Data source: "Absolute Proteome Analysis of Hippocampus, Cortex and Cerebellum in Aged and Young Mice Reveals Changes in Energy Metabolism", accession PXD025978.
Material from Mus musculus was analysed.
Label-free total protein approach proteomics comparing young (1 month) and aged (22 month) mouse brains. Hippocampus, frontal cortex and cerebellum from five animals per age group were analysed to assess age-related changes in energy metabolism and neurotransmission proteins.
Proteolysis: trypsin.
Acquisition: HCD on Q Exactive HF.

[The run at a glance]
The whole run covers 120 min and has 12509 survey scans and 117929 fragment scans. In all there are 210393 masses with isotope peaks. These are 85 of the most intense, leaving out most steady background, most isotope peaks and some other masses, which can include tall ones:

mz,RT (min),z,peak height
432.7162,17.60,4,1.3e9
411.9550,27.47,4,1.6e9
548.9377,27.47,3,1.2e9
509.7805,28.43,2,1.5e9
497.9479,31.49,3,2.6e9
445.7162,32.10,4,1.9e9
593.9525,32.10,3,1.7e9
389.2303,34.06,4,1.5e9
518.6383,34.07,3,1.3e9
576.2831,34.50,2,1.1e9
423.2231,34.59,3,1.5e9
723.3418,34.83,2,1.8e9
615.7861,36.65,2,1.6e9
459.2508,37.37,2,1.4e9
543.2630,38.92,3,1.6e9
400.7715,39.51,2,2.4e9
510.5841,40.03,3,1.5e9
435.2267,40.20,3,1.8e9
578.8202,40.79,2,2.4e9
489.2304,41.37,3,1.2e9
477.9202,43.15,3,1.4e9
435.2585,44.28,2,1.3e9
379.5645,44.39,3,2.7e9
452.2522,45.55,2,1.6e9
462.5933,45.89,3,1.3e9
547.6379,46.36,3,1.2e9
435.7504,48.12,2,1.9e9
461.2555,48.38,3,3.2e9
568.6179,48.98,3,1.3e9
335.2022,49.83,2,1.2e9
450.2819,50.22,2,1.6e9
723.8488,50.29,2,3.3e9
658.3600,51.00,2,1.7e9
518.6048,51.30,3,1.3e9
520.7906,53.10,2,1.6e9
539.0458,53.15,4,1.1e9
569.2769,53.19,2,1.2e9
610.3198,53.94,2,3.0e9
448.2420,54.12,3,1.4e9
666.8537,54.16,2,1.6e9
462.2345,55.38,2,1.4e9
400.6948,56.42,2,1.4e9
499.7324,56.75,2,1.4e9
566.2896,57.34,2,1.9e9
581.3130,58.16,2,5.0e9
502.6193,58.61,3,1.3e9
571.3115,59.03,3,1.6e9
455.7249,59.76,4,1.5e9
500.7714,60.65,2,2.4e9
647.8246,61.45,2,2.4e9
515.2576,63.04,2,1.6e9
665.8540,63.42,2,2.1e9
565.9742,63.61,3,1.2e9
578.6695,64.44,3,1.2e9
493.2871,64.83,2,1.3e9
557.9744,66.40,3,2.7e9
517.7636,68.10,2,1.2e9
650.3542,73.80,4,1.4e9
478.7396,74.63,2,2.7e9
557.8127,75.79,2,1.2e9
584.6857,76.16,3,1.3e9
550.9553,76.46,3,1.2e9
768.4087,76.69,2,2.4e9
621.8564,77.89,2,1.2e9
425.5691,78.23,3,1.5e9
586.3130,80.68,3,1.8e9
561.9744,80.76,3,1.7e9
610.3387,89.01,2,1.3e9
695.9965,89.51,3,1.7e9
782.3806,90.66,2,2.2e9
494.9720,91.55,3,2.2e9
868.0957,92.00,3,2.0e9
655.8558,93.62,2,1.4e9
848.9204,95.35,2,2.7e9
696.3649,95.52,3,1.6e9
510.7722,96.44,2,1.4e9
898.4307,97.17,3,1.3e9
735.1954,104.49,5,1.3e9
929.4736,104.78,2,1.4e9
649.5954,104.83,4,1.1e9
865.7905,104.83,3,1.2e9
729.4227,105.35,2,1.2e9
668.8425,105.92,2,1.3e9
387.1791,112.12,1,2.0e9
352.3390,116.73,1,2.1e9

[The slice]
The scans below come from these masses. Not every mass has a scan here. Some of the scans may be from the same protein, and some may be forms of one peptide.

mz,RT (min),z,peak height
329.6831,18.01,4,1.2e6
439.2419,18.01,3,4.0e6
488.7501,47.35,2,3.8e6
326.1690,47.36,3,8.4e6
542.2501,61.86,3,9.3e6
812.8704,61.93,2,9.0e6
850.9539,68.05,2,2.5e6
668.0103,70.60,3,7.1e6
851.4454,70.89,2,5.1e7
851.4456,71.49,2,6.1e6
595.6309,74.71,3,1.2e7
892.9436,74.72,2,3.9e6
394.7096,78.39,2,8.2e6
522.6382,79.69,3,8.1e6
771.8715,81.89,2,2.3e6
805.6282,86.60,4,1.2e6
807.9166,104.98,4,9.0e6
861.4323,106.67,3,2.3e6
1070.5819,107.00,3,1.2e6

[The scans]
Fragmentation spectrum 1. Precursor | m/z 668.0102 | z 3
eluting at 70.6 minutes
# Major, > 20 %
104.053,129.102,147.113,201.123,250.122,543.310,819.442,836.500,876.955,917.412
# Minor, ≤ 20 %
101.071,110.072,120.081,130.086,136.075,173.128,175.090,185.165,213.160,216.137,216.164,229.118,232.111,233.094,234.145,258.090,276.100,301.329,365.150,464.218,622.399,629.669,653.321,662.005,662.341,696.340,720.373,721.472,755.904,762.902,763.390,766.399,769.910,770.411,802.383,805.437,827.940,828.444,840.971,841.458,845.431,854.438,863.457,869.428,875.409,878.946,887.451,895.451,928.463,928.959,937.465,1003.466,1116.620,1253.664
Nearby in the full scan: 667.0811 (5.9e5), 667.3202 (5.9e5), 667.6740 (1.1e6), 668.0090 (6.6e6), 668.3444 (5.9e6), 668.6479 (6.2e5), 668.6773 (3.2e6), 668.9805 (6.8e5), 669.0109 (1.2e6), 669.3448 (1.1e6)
Assignments:
m/z 129.10: y1-H2O
m/z 130.09: y1-NH3
m/z 147.11: y1
m/z 201.12: a2
m/z 229.12: b2
m/z 232.11: y2-H2O
m/z 233.09: y2-NH3
m/z 250.12: y2
m/z 365.15: y3
m/z 464.22: y4
m/z 543.31: y10²⁺
m/z 622.40: int. PARVVV
m/z 629.67: y17³⁺
m/z 662.01: p-H2O³⁺
m/z 662.34: p-H2O³⁺ iso1
m/z 720.37: b13²⁺
m/z 769.91: b14²⁺
m/z 770.41: b14²⁺ iso1
m/z 802.38: b7
m/z 819.44: b15²⁺
m/z 876.96: b16²⁺
m/z 878.95: y16-NH3²⁺
m/z 887.45: y16²⁺
m/z 917.41: b8
m/z 928.46: b17²⁺
m/z 928.96: b17²⁺ iso1
Match: DISCLNRDPARVVVVDCK - near certain

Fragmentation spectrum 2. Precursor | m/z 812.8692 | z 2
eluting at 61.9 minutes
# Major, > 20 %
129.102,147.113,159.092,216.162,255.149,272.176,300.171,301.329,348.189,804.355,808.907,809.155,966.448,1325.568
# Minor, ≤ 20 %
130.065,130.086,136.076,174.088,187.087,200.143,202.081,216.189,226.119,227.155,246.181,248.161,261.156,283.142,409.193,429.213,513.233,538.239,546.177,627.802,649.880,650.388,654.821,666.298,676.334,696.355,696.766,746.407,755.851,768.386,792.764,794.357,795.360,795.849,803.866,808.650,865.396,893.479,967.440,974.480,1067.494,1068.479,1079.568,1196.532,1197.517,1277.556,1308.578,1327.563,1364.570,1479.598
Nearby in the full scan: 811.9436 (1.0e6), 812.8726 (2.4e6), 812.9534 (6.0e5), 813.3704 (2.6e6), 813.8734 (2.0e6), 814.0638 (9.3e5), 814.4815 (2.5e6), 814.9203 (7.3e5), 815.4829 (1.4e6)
Assignments:
m/z 129.10: y1-H2O
m/z 130.09: y1-NH3
m/z 147.11: y1
m/z 159.09: immonium W
m/z 174.09: a2
m/z 202.08: b2
m/z 261.16: y2
m/z 348.19: y3
m/z 546.18: b5
m/z 654.82: y10²⁺
m/z 746.41: y6
m/z 755.85: y12²⁺
m/z 803.87: p-H2O²⁺
m/z 804.36: p-NH3²⁺
m/z 893.48: y7
m/z 1079.57: y8
m/z 1277.56: b10
m/z 1364.57: b11
Match: NSDNDWFRLESNK - near certain
Apparently also in the isolation window: WIEETTAQQEMMK/2 at m/z 812.87, with b2 300.17, y3 409.19, b3 429.21, y4 538.24, y5 666.30, y6 794.36, y7 865.40, y10 1196.53, y11 1325.57

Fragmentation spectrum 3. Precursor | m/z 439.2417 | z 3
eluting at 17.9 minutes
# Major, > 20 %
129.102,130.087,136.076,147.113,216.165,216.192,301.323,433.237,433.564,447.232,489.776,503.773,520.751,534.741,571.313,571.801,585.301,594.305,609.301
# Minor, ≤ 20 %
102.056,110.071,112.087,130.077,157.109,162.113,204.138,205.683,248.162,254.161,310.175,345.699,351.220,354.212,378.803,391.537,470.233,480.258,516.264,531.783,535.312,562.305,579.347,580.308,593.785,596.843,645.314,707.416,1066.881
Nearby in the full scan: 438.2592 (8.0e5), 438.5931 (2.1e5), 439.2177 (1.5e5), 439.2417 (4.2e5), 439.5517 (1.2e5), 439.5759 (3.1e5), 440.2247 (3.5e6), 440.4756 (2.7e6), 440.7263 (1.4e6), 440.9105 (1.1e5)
Assignments:
m/z 102.06: immonium E
m/z 112.09: immonium R-NH3
m/z 129.10: y1-H2O
m/z 130.09: y1-NH3
m/z 136.08: immonium Y
m/z 147.11: y1
m/z 254.16: b2
m/z 310.18: y2
m/z 345.70: y5-NH3²⁺
m/z 354.21: y5²⁺
m/z 433.24: p-H2O³⁺
m/z 433.56: p-NH3³⁺
m/z 447.23: b7²⁺
m/z 480.26: b4
m/z 503.77: b8²⁺
m/z 531.78: y8²⁺
m/z 571.80: y9-NH3²⁺
m/z 580.31: y9²⁺
m/z 585.30: b9²⁺
m/z 609.30: b5
m/z 707.42: y5
Match: RPPEEQRLYK - near certain

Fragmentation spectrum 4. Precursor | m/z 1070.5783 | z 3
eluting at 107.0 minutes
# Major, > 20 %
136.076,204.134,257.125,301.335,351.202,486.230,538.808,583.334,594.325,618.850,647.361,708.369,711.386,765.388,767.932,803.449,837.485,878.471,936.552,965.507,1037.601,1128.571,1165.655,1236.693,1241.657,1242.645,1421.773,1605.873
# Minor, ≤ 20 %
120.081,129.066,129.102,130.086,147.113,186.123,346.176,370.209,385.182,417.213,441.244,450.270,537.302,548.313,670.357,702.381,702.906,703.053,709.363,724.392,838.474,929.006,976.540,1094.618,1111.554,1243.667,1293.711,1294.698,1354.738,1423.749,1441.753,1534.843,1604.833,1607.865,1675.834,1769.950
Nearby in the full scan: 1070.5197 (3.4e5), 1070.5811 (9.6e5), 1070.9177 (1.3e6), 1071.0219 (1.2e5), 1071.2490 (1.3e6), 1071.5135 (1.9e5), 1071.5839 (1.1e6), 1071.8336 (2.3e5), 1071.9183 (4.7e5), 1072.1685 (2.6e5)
Assignments:
m/z 120.08: immonium F
m/z 129.07: int. GA
m/z 129.10: y1-H2O
m/z 130.09: y1-NH3
m/z 136.08: immonium Y
m/z 147.11: y1
m/z 186.12: y2-H2O
m/z 204.13: y2
m/z 257.13: int. AGQ
m/z 346.18: y7-NH3²⁺
m/z 351.20: y3
m/z 370.21: int. AGQI
m/z 450.27: y4
m/z 537.30: y5
m/z 538.81: b10-H2O²⁺
m/z 583.33: b11²⁺
m/z 594.33: y6
m/z 618.85: b12²⁺
m/z 647.36: b13²⁺
m/z 702.38: b14-H2O²⁺
m/z 708.37: y7
m/z 711.39: b14²⁺
m/z 724.39: b6
m/z 765.39: y8
m/z 767.93: b15²⁺
m/z 803.45: b16²⁺
m/z 837.49: b7
m/z 878.47: y9
m/z 936.55: b8
m/z 965.51: y10
m/z 976.54: b19-NH3²⁺
m/z 1037.60: b9
m/z 1094.62: b10
m/z 1111.55: y11-NH3
m/z 1128.57: y11
m/z 1165.66: b11
m/z 1236.69: b12
m/z 1241.66: y12
m/z 1243.67: y25²⁺
m/z 1293.71: b13
m/z 1354.74: y13
m/z 1421.77: b14
m/z 1423.75: y14-H2O
m/z 1441.75: y14
m/z 1534.84: b15
m/z 1604.83: y15
m/z 1605.87: b16
Match: [+42.0106]-SEPIRVLVTGAAGQIAYSLLYSIGNGSVFGK - near certain

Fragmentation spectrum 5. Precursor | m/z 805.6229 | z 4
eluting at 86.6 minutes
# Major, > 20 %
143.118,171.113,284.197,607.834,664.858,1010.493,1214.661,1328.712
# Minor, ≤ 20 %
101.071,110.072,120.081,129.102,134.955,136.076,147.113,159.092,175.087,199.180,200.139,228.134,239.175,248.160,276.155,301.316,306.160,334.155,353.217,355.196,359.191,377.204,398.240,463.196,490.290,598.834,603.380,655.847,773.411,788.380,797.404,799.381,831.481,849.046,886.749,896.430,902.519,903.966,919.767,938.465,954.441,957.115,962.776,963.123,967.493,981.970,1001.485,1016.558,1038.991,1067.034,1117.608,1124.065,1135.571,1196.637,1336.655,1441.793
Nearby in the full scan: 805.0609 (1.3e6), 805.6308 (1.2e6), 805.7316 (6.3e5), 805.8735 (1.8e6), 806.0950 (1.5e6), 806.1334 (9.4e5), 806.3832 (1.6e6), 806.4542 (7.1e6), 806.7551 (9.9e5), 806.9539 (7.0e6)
Assignments: -
Match: no confident match

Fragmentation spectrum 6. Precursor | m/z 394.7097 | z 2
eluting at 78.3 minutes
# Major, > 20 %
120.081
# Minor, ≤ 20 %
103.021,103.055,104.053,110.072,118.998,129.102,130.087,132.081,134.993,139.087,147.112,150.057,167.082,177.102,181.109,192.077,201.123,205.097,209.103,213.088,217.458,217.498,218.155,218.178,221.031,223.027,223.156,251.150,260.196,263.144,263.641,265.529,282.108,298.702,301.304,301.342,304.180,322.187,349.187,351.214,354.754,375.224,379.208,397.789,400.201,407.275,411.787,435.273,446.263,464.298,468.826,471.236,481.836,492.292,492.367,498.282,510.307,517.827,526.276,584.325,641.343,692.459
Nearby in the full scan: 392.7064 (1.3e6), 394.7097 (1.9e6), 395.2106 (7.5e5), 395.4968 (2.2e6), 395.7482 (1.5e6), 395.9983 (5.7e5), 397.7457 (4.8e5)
Assignments:
m/z 104.05: immonium M
m/z 110.07: immonium H
m/z 120.08: immonium F
m/z 150.06: y1
m/z 177.10: a2
m/z 181.11: int. AH-CO
m/z 205.10: b2
m/z 209.10: int. AH
m/z 223.16: int. HL-CO
m/z 251.15: int. HL
m/z 263.14: y2
m/z 263.64: b5²⁺
m/z 322.19: int. LAH
m/z 379.21: int. GLAH
m/z 400.20: y3
m/z 435.27: int. LAHL
m/z 471.24: y4
m/z 498.28: a5
m/z 526.28: b5
m/z 584.33: y5
m/z 641.34: y6
Match: FGLAHLM - very likely

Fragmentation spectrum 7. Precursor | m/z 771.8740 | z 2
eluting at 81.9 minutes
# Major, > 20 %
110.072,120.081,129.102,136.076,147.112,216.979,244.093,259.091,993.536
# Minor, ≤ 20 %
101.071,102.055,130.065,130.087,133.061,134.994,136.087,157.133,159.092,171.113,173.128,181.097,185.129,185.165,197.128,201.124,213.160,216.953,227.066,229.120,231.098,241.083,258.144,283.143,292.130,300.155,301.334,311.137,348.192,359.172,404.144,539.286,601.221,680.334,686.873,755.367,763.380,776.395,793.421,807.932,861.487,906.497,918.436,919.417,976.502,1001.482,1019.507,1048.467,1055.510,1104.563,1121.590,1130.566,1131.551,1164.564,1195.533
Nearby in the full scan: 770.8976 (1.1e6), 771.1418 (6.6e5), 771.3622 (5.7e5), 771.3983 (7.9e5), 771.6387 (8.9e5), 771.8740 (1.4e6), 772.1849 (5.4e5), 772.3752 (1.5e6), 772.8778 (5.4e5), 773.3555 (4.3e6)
Assignments:
m/z 101.07: immonium Q
m/z 102.06: a1
m/z 133.06: y1
m/z 136.08: immonium Y
m/z 231.10: a2
m/z 241.08: b2-H2O
m/z 244.09: y2-H2O
m/z 259.09: b2
m/z 404.14: b3-H2O
m/z 680.33: y5
m/z 776.40: y6-NH3
m/z 793.42: y6
m/z 906.50: y7
m/z 976.50: y8-NH3
m/z 993.54: y8
m/z 1019.51: b8
m/z 1104.56: y9-NH3
m/z 1121.59: y9
m/z 1164.56: b9-H2O
Match: EEYQSLIRYVEN - near certain

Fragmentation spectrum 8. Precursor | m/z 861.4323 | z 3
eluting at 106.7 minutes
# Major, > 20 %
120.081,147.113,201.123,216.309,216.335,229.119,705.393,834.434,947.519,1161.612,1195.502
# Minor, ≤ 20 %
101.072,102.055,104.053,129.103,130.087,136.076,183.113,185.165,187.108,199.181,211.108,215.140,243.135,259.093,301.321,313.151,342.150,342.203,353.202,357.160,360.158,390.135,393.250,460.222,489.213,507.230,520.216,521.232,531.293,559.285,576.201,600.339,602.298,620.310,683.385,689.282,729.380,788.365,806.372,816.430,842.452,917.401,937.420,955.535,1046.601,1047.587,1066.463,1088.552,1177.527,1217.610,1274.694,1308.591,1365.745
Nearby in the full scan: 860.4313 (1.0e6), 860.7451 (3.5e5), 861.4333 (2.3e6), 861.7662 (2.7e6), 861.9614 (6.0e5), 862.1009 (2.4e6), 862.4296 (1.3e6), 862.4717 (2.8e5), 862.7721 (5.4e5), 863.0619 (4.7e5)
Assignments:
m/z 101.07: immonium Q
m/z 102.06: a1
m/z 104.05: immonium M
m/z 120.08: immonium F
m/z 129.10: y1-H2O
m/z 130.09: y1-NH3
m/z 147.11: y1
m/z 201.12: a2
m/z 211.11: b2-H2O
m/z 215.14: int. EI-CO
m/z 229.12: b2
m/z 243.14: int. EI
m/z 259.09: int. EE
m/z 313.15: int. PSQ
m/z 342.15: b3-H2O
m/z 342.20: int. ILD
m/z 353.20: y6²⁺
m/z 360.16: b3
m/z 390.14: int. EME
m/z 393.25: y3
m/z 460.22: int. PSQF
m/z 489.21: b4-H2O
m/z 507.23: b4
m/z 559.29: int. PSQFV
m/z 602.30: b5-H2O
m/z 620.31: b5
m/z 705.39: y6
m/z 788.37: b7-H2O
m/z 806.37: b7
m/z 816.43: y7-H2O
m/z 834.43: y7
m/z 937.42: b8
m/z 947.52: y8
m/z 1046.60: y9
m/z 1066.46: b9
m/z 1161.61: y10
m/z 1195.50: b10
m/z 1274.69: y11
m/z 1308.59: b11
Match: EVMFLGEMEEILDVIEPSQFVK - near certain

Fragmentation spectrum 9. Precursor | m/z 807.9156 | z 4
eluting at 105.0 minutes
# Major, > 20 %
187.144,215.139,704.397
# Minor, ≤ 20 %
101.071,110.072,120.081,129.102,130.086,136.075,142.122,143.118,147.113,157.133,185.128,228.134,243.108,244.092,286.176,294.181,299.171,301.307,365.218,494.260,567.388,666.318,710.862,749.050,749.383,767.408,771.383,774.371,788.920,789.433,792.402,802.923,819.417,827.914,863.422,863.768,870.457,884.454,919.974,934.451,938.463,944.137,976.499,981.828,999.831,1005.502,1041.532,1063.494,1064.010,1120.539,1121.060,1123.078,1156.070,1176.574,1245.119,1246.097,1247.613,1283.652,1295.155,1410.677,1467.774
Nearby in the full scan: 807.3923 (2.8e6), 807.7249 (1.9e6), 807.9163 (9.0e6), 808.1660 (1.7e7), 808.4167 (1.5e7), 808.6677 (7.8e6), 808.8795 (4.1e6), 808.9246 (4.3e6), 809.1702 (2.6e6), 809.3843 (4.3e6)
Assignments:
m/z 101.07: immonium Q
m/z 110.07: immonium H
m/z 120.08: immonium F
m/z 129.10: y1-H2O
m/z 130.09: y1-NH3
m/z 136.08: immonium Y
m/z 147.11: y1
m/z 157.13: int. IA-CO
m/z 185.13: int. IA
m/z 187.14: a2
m/z 215.14: b2
m/z 228.13: int. LN
m/z 243.11: int. NQ
m/z 286.18: b3
m/z 294.18: y2
m/z 299.17: int. ALN
m/z 365.22: y3
m/z 494.26: y4
m/z 704.40: y6
m/z 749.05: y19³⁺
m/z 749.38: y19³⁺ iso1
m/z 774.37: y13²⁺
m/z 819.42: y7
m/z 934.45: y8
m/z 944.14: y24³⁺
m/z 981.83: y25³⁺
m/z 1005.50: y26³⁺
m/z 1063.49: y9
m/z 1123.08: y19²⁺
m/z 1176.57: y10
m/z 1245.12: y21²⁺
m/z 1247.61: y11
m/z 1410.68: y12
Match: TIALNQVEDVRTVLEHYALEDDPLEAFK - near certain

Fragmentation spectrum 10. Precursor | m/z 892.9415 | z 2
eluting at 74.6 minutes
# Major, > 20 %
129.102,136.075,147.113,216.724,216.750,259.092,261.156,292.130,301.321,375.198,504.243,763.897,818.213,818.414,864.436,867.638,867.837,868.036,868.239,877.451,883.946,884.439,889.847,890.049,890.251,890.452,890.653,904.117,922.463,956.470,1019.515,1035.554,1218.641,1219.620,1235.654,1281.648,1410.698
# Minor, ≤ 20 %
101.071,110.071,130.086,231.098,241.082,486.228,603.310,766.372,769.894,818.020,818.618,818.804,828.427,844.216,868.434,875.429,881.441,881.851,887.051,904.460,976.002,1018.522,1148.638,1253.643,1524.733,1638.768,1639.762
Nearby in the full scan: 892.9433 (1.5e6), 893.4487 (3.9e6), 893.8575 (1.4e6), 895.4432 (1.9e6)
Compared with scan 7, the neutral mass is about 242.13 Da heavier. The peaks in common include scan 7's b2 and b8. Shifted by that mass: that scan's y1 to 375.20 (y3 here), y5 to 922.46 (y7 here), y6 to 1035.55 (y8 here), y7 to 1148.64 (y9 here), y8 to 1235.65 (y10 here).
Assignments:
m/z 101.07: immonium Q
m/z 129.10: y1-H2O
m/z 130.09: y1-NH3
m/z 136.08: immonium Y
m/z 147.11: y1
m/z 231.10: a2
m/z 241.08: b2-H2O
m/z 259.09: b2
m/z 261.16: y2
m/z 375.20: y3
m/z 486.23: y4-H2O
m/z 504.24: y4
m/z 603.31: y5
m/z 763.90: y12²⁺
m/z 766.37: y6
m/z 828.43: y13²⁺
m/z 883.95: p-H2O²⁺
m/z 884.44: p-NH3²⁺
m/z 904.46: y7-H2O
m/z 922.46: y7
m/z 1018.52: y8-NH3
m/z 1019.52: b8
m/z 1035.55: y8
m/z 1148.64: y9
m/z 1218.64: y10-NH3
m/z 1235.65: y10
m/z 1281.65: b10
m/z 1410.70: b11
m/z 1524.73: b12
m/z 1638.77: b13
m/z 1639.76: b13 iso1
Match: EEYQSLIRYVENNK - near certain

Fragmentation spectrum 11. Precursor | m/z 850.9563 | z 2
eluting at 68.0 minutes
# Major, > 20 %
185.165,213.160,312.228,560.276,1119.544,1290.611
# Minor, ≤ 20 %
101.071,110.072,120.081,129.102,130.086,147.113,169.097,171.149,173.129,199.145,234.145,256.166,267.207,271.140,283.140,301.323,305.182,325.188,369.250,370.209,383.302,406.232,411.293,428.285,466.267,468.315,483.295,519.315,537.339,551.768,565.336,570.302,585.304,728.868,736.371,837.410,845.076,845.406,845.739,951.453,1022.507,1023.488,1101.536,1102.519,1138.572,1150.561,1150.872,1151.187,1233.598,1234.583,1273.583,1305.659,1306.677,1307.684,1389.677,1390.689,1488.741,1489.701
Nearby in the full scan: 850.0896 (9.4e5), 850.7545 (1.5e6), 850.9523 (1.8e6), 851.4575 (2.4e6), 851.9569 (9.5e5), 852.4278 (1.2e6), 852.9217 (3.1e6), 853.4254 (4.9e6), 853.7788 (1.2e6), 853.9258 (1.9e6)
Assignments:
m/z 129.10: y1-H2O
m/z 130.09: y1-NH3
m/z 147.11: y1
m/z 169.10: int. PA
m/z 171.15: int. VV-CO
m/z 185.17: a2
m/z 199.15: int. VV
m/z 213.16: b2
m/z 234.15: y2
m/z 256.17: int. VVG
m/z 271.14: int. VGN
m/z 283.14: int. NPA
m/z 305.18: y3
m/z 312.23: b3
m/z 369.25: int. IVVG
m/z 370.21: int. VVGN
m/z 383.30: a4
m/z 406.23: y4
m/z 411.29: b4
m/z 468.32: b5
m/z 519.32: y5
m/z 551.77: y11-NH3²⁺
m/z 560.28: y11²⁺
m/z 565.34: b6-NH3
m/z 736.37: y7
m/z 837.41: y8
m/z 951.45: y9
m/z 1022.51: y10
m/z 1101.54: y11-H2O
m/z 1102.52: y11-NH3
m/z 1119.54: y11
m/z 1233.60: y12
m/z 1273.58: y13-NH3
m/z 1290.61: y13
m/z 1389.68: y14
m/z 1390.69: y14 iso1
m/z 1488.74: y15
Match: VIVVGNPANTNCLTASK - near certain

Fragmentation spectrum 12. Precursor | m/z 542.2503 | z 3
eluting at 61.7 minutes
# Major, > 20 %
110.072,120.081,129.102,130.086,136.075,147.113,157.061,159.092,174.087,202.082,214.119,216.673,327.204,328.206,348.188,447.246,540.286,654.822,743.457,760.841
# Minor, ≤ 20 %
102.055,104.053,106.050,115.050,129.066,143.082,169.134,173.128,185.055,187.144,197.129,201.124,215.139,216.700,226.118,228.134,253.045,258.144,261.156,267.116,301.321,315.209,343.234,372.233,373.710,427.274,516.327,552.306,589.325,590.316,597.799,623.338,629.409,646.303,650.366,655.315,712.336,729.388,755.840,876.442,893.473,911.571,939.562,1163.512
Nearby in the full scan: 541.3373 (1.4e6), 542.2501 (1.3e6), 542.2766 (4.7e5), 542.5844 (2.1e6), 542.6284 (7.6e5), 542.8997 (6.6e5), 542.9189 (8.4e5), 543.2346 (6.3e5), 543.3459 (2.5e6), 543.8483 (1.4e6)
Same neutral mass as scan 2, at another charge and at about the same time. Shared peaks include that scan's b2, y1, y2, y3 and y10²⁺.
Assignments:
m/z 102.06: immonium E
m/z 120.08: immonium F
m/z 129.10: y1-H2O
m/z 130.09: y1-NH3
m/z 147.11: y1
m/z 159.09: immonium W
m/z 174.09: a2
m/z 185.06: b2-NH3
m/z 202.08: b2
m/z 261.16: y2
m/z 348.19: y3
m/z 373.71: y6²⁺
m/z 447.25: y7²⁺
m/z 540.29: y8²⁺
m/z 590.32: y5
m/z 597.80: y9²⁺
m/z 646.30: y10-NH3²⁺
m/z 654.82: y10²⁺
m/z 712.34: y11²⁺
m/z 729.39: y6-NH3
Match: NSDNDWFRLESNK - near certain

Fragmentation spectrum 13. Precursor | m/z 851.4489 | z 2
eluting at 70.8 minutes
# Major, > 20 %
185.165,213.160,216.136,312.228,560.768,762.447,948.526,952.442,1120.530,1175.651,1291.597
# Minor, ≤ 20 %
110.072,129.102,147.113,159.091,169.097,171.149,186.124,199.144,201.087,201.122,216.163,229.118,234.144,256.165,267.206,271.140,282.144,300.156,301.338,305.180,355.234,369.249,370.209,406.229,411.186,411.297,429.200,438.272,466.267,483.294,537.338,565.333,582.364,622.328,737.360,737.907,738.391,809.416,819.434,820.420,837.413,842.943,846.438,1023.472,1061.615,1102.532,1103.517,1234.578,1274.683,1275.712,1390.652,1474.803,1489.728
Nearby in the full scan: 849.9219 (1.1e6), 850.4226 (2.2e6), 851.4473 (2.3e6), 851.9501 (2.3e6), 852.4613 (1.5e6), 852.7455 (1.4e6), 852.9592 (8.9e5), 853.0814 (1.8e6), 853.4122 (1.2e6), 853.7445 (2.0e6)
Compared with scan 11, this peptide measures about 0.99 Da heavier. The peaks in common include scan 11's b2, b3, b4, y1, y2, y3, y4 and y8. Shifted by that mass, divided by the ion's charge: that scan's y9 to 952.44, y10 to 1023.47, y11 to 1120.53, y11²⁺ to 560.77, y12 to 1234.58.
Assignments:
m/z 129.10: y1-H2O
m/z 147.11: y1
m/z 169.10: int. PA
m/z 171.15: int. VV-CO
m/z 185.17: a2
m/z 199.14: int. VV
m/z 213.16: b2
m/z 216.14: y2-H2O
m/z 234.14: y2
m/z 256.17: int. VVG
m/z 271.14: int. VGN
m/z 305.18: y3
m/z 312.23: b3
m/z 369.25: int. IVVG
m/z 370.21: int. VVGN
m/z 406.23: y4
m/z 411.30: b4
m/z 560.77: y11²⁺
m/z 565.33: b6-NH3
m/z 582.36: b6
m/z 622.33: y6
m/z 837.41: y8
m/z 842.94: p-NH3²⁺
m/z 948.53: b10-H2O
m/z 952.44: y9
m/z 1023.47: y10
m/z 1102.53: y11-H2O
m/z 1103.52: y11-NH3
m/z 1120.53: y11
m/z 1234.58: y12
m/z 1291.60: y13
m/z 1390.65: y14
m/z 1489.73: y15
Match: VIVVGNPAN[+0.9840]TNCLTASK - very likely; VIVVGNPANTN[+0.9840]CLTASK - long shot
The site of the modification is ambiguous.

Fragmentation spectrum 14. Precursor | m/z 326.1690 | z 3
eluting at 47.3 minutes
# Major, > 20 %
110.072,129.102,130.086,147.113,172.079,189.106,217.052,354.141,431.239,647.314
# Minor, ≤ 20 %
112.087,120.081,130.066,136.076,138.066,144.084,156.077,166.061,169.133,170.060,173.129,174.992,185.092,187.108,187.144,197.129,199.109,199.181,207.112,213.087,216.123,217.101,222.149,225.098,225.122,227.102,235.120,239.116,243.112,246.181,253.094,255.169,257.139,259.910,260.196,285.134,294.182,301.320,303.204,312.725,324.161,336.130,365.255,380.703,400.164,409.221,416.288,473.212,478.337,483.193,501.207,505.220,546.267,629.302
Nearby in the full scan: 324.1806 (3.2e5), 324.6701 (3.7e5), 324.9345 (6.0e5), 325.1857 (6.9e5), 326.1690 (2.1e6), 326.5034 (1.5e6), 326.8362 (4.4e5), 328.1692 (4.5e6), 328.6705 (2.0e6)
Assignments:
m/z 110.07: immonium H
m/z 120.08: immonium F
m/z 129.10: y1-H2O
m/z 130.09: y1-NH3
m/z 147.11: y1
m/z 189.11: a2
m/z 216.12: y3²⁺
m/z 217.10: b2
m/z 225.10: int. DH-CO
m/z 253.09: int. DH
m/z 257.14: int. HF-CO
m/z 285.13: int. HF
m/z 294.18: y2
m/z 324.16: y5²⁺
m/z 336.13: int. TDH-H2O
m/z 354.14: int. TDH
m/z 380.70: y6²⁺
m/z 400.16: int. DHF
m/z 501.21: int. TDHF
m/z 629.30: y5-H2O
m/z 647.31: y5
Match: ICLTDHFK - near certain

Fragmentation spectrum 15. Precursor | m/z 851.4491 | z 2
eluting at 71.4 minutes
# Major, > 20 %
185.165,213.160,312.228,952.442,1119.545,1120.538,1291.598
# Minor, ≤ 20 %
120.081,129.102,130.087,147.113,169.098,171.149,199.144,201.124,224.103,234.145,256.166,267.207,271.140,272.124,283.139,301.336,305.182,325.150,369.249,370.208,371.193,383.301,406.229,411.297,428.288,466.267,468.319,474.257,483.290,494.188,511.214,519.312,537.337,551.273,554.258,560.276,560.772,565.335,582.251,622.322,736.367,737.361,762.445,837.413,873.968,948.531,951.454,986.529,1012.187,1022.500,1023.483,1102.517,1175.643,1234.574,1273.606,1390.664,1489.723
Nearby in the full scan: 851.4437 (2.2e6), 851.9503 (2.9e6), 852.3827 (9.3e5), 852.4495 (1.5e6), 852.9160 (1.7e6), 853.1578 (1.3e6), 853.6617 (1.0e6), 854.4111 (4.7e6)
Same precursor as scan 13. Shared peaks include that scan's y9, y10, y11, y11²⁺, y12, y13, y14 and y15.
Assignments:
m/z 129.10: y1-H2O
m/z 130.09: y1-NH3
m/z 147.11: y1
m/z 169.10: int. PA
m/z 171.15: int. VV-CO
m/z 185.17: a2
m/z 199.14: int. VV
m/z 213.16: b2
m/z 234.15: y2
m/z 256.17: int. VVG
m/z 271.14: int. VGN
m/z 283.14: int. NPA
m/z 305.18: y3
m/z 312.23: b3
m/z 369.25: int. IVVG
m/z 370.21: int. VVGN
m/z 383.30: a4
m/z 406.23: y4
m/z 411.30: b4
m/z 468.32: b5
m/z 519.31: y5
m/z 560.77: y11²⁺
m/z 565.34: b6-NH3
m/z 622.32: y6
m/z 736.37: y7
m/z 837.41: y8
m/z 952.44: y9
m/z 1023.48: y10
m/z 1102.52: y11-H2O
m/z 1120.54: y11
m/z 1234.57: y12
m/z 1291.60: y13
m/z 1390.66: y14
m/z 1489.72: y15
Match: VIVVGNPAN[+0.9840]TNCLTASK - toss-up; VIVVGN[+0.9840]PANTNCLTASK - toss-up
The site of the modification is ambiguous.

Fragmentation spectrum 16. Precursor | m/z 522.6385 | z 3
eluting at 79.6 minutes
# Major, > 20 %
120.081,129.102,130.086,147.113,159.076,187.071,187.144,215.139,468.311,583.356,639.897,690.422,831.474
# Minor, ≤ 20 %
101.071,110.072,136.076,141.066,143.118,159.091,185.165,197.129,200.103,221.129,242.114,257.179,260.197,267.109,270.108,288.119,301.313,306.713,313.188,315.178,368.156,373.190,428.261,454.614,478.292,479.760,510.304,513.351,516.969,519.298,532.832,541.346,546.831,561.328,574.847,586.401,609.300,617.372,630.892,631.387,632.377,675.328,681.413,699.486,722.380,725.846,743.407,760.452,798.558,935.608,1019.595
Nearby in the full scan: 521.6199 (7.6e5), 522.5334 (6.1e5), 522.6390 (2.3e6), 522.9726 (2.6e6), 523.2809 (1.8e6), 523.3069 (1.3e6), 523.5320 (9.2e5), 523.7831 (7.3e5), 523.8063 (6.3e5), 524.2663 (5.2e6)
Assignments:
m/z 110.07: immonium H
m/z 129.10: y1-H2O
m/z 130.09: y1-NH3
m/z 147.11: y1
m/z 159.08: a2
m/z 187.07: b2
m/z 187.14: y3²⁺
m/z 197.13: int. TL-H2O
m/z 215.14: int. TL
m/z 260.20: y2
m/z 267.11: int. EH
m/z 270.11: b3-H2O
m/z 288.12: b3
m/z 368.16: int. TEH
m/z 468.31: y8²⁺
m/z 532.83: y9²⁺
m/z 574.85: y10-NH3²⁺
m/z 583.36: y10²⁺
m/z 586.40: y5
m/z 630.89: y11-H2O²⁺
m/z 631.39: y11-NH3²⁺
m/z 639.90: y11²⁺
m/z 681.41: y12-H2O²⁺
m/z 690.42: y12²⁺
m/z 699.49: y6
m/z 798.56: y7
m/z 935.61: y8
Match: DATLTEHVIRGLLK - near certain

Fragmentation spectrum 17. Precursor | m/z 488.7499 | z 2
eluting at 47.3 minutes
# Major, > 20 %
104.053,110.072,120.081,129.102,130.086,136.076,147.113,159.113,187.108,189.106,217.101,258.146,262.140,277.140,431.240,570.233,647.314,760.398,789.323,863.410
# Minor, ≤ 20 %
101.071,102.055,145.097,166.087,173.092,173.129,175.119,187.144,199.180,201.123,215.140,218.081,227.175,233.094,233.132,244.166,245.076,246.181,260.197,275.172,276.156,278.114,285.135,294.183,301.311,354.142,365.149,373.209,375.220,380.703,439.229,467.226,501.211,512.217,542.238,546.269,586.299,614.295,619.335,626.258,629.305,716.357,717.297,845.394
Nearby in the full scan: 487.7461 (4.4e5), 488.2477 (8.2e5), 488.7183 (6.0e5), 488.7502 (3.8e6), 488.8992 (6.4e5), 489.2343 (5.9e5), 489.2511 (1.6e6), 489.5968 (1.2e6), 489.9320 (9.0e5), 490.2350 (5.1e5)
The same neutral mass as scan 14, in a different charge state and at about the same time. The peaks in common include that scan's b2, y1, y2, y5 and y6²⁺.
Assignments:
m/z 110.07: immonium H
m/z 120.08: immonium F
m/z 129.10: y1-H2O
m/z 130.09: y1-NH3
m/z 147.11: y1
m/z 187.14: int. LT-CO
m/z 189.11: a2
m/z 215.14: int. LT
m/z 217.10: b2
m/z 285.14: int. HF
m/z 294.18: y2
m/z 354.14: int. TDH
m/z 380.70: y6²⁺
m/z 431.24: b4
m/z 467.23: int. LTDH
m/z 501.21: int. TDHF
m/z 546.27: b5
m/z 629.31: y5-H2O
m/z 647.31: y5
m/z 760.40: y6
m/z 845.39: y7-H2O
m/z 863.41: y7
Match: ICLTDHFK - near certain

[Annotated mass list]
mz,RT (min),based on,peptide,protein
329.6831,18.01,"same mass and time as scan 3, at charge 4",RPPEEQRLYK,Elob
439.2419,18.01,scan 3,RPPEEQRLYK,Elob
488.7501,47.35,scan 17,ICLTDHFK,Ufc1
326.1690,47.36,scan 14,ICLTDHFK,Ufc1
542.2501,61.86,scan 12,NSDNDWFRLESNK,Ufc1
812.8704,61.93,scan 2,NSDNDWFRLESNK,Ufc1
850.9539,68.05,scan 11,VIVVGNPANTNCLTASK,Mdh1
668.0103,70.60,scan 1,DISCLNRDPARVVVVDCK,Timm50
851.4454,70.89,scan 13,VIVVGNPAN[+0.9840]TNCLTASK (site uncertain),Mdh1
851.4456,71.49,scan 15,VIVVGNPAN[+0.9840]TNCLTASK (site uncertain),Mdh1
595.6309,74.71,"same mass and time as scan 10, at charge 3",EEYQSLIRYVENNK,Ufc1
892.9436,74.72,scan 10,EEYQSLIRYVENNK,Ufc1
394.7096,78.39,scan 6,FGLAHLM,Ufc1
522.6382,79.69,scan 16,DATLTEHVIRGLLK,Ppp2r5b
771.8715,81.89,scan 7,EEYQSLIRYVEN,Ufc1
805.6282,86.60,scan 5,unknown,-
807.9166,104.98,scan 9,TIALNQVEDVRTVLEHYALEDDPLEAFK,Timm50
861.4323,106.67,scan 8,EVMFLGEMEEILDVIEPSQFVK,Ppp2r5b
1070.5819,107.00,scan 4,[+42.0106]-SEPIRVLVTGAAGQIAYSLLYSIGNGSVFGK,Mdh1

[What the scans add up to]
- Scans 1 and 9: 2 peptides of Mitochondrial import inner membrane translocase subunit TIM50 (Timm50, Q9D880). These scans cover residues 233-250 and 285-312 of its 353 residues.
- Scans 2, 6, 7, 10, 12, 14 and 17: 5 peptides of Ubiquitin-fold modifier-conjugating enzyme 1 (Ufc1, Q9CR09). These scans cover residues 34-60, 115-122 and 132-138 of its 167 residues.
- Scans 4, 11, 13 and 15: 2 peptides of Malate dehydrogenase, cytoplasmic (Mdh1, P14152). These scans cover residues 2-32 and 126-142 of its 334 residues.
- Scans 8 and 16: 2 peptides of Serine/threonine-protein phosphatase 2A 56 kDa regulatory subunit beta isoform (Ppp2r5b, Q6PD28). These scans cover residues 309-322 and 332-353 of its 497 residues.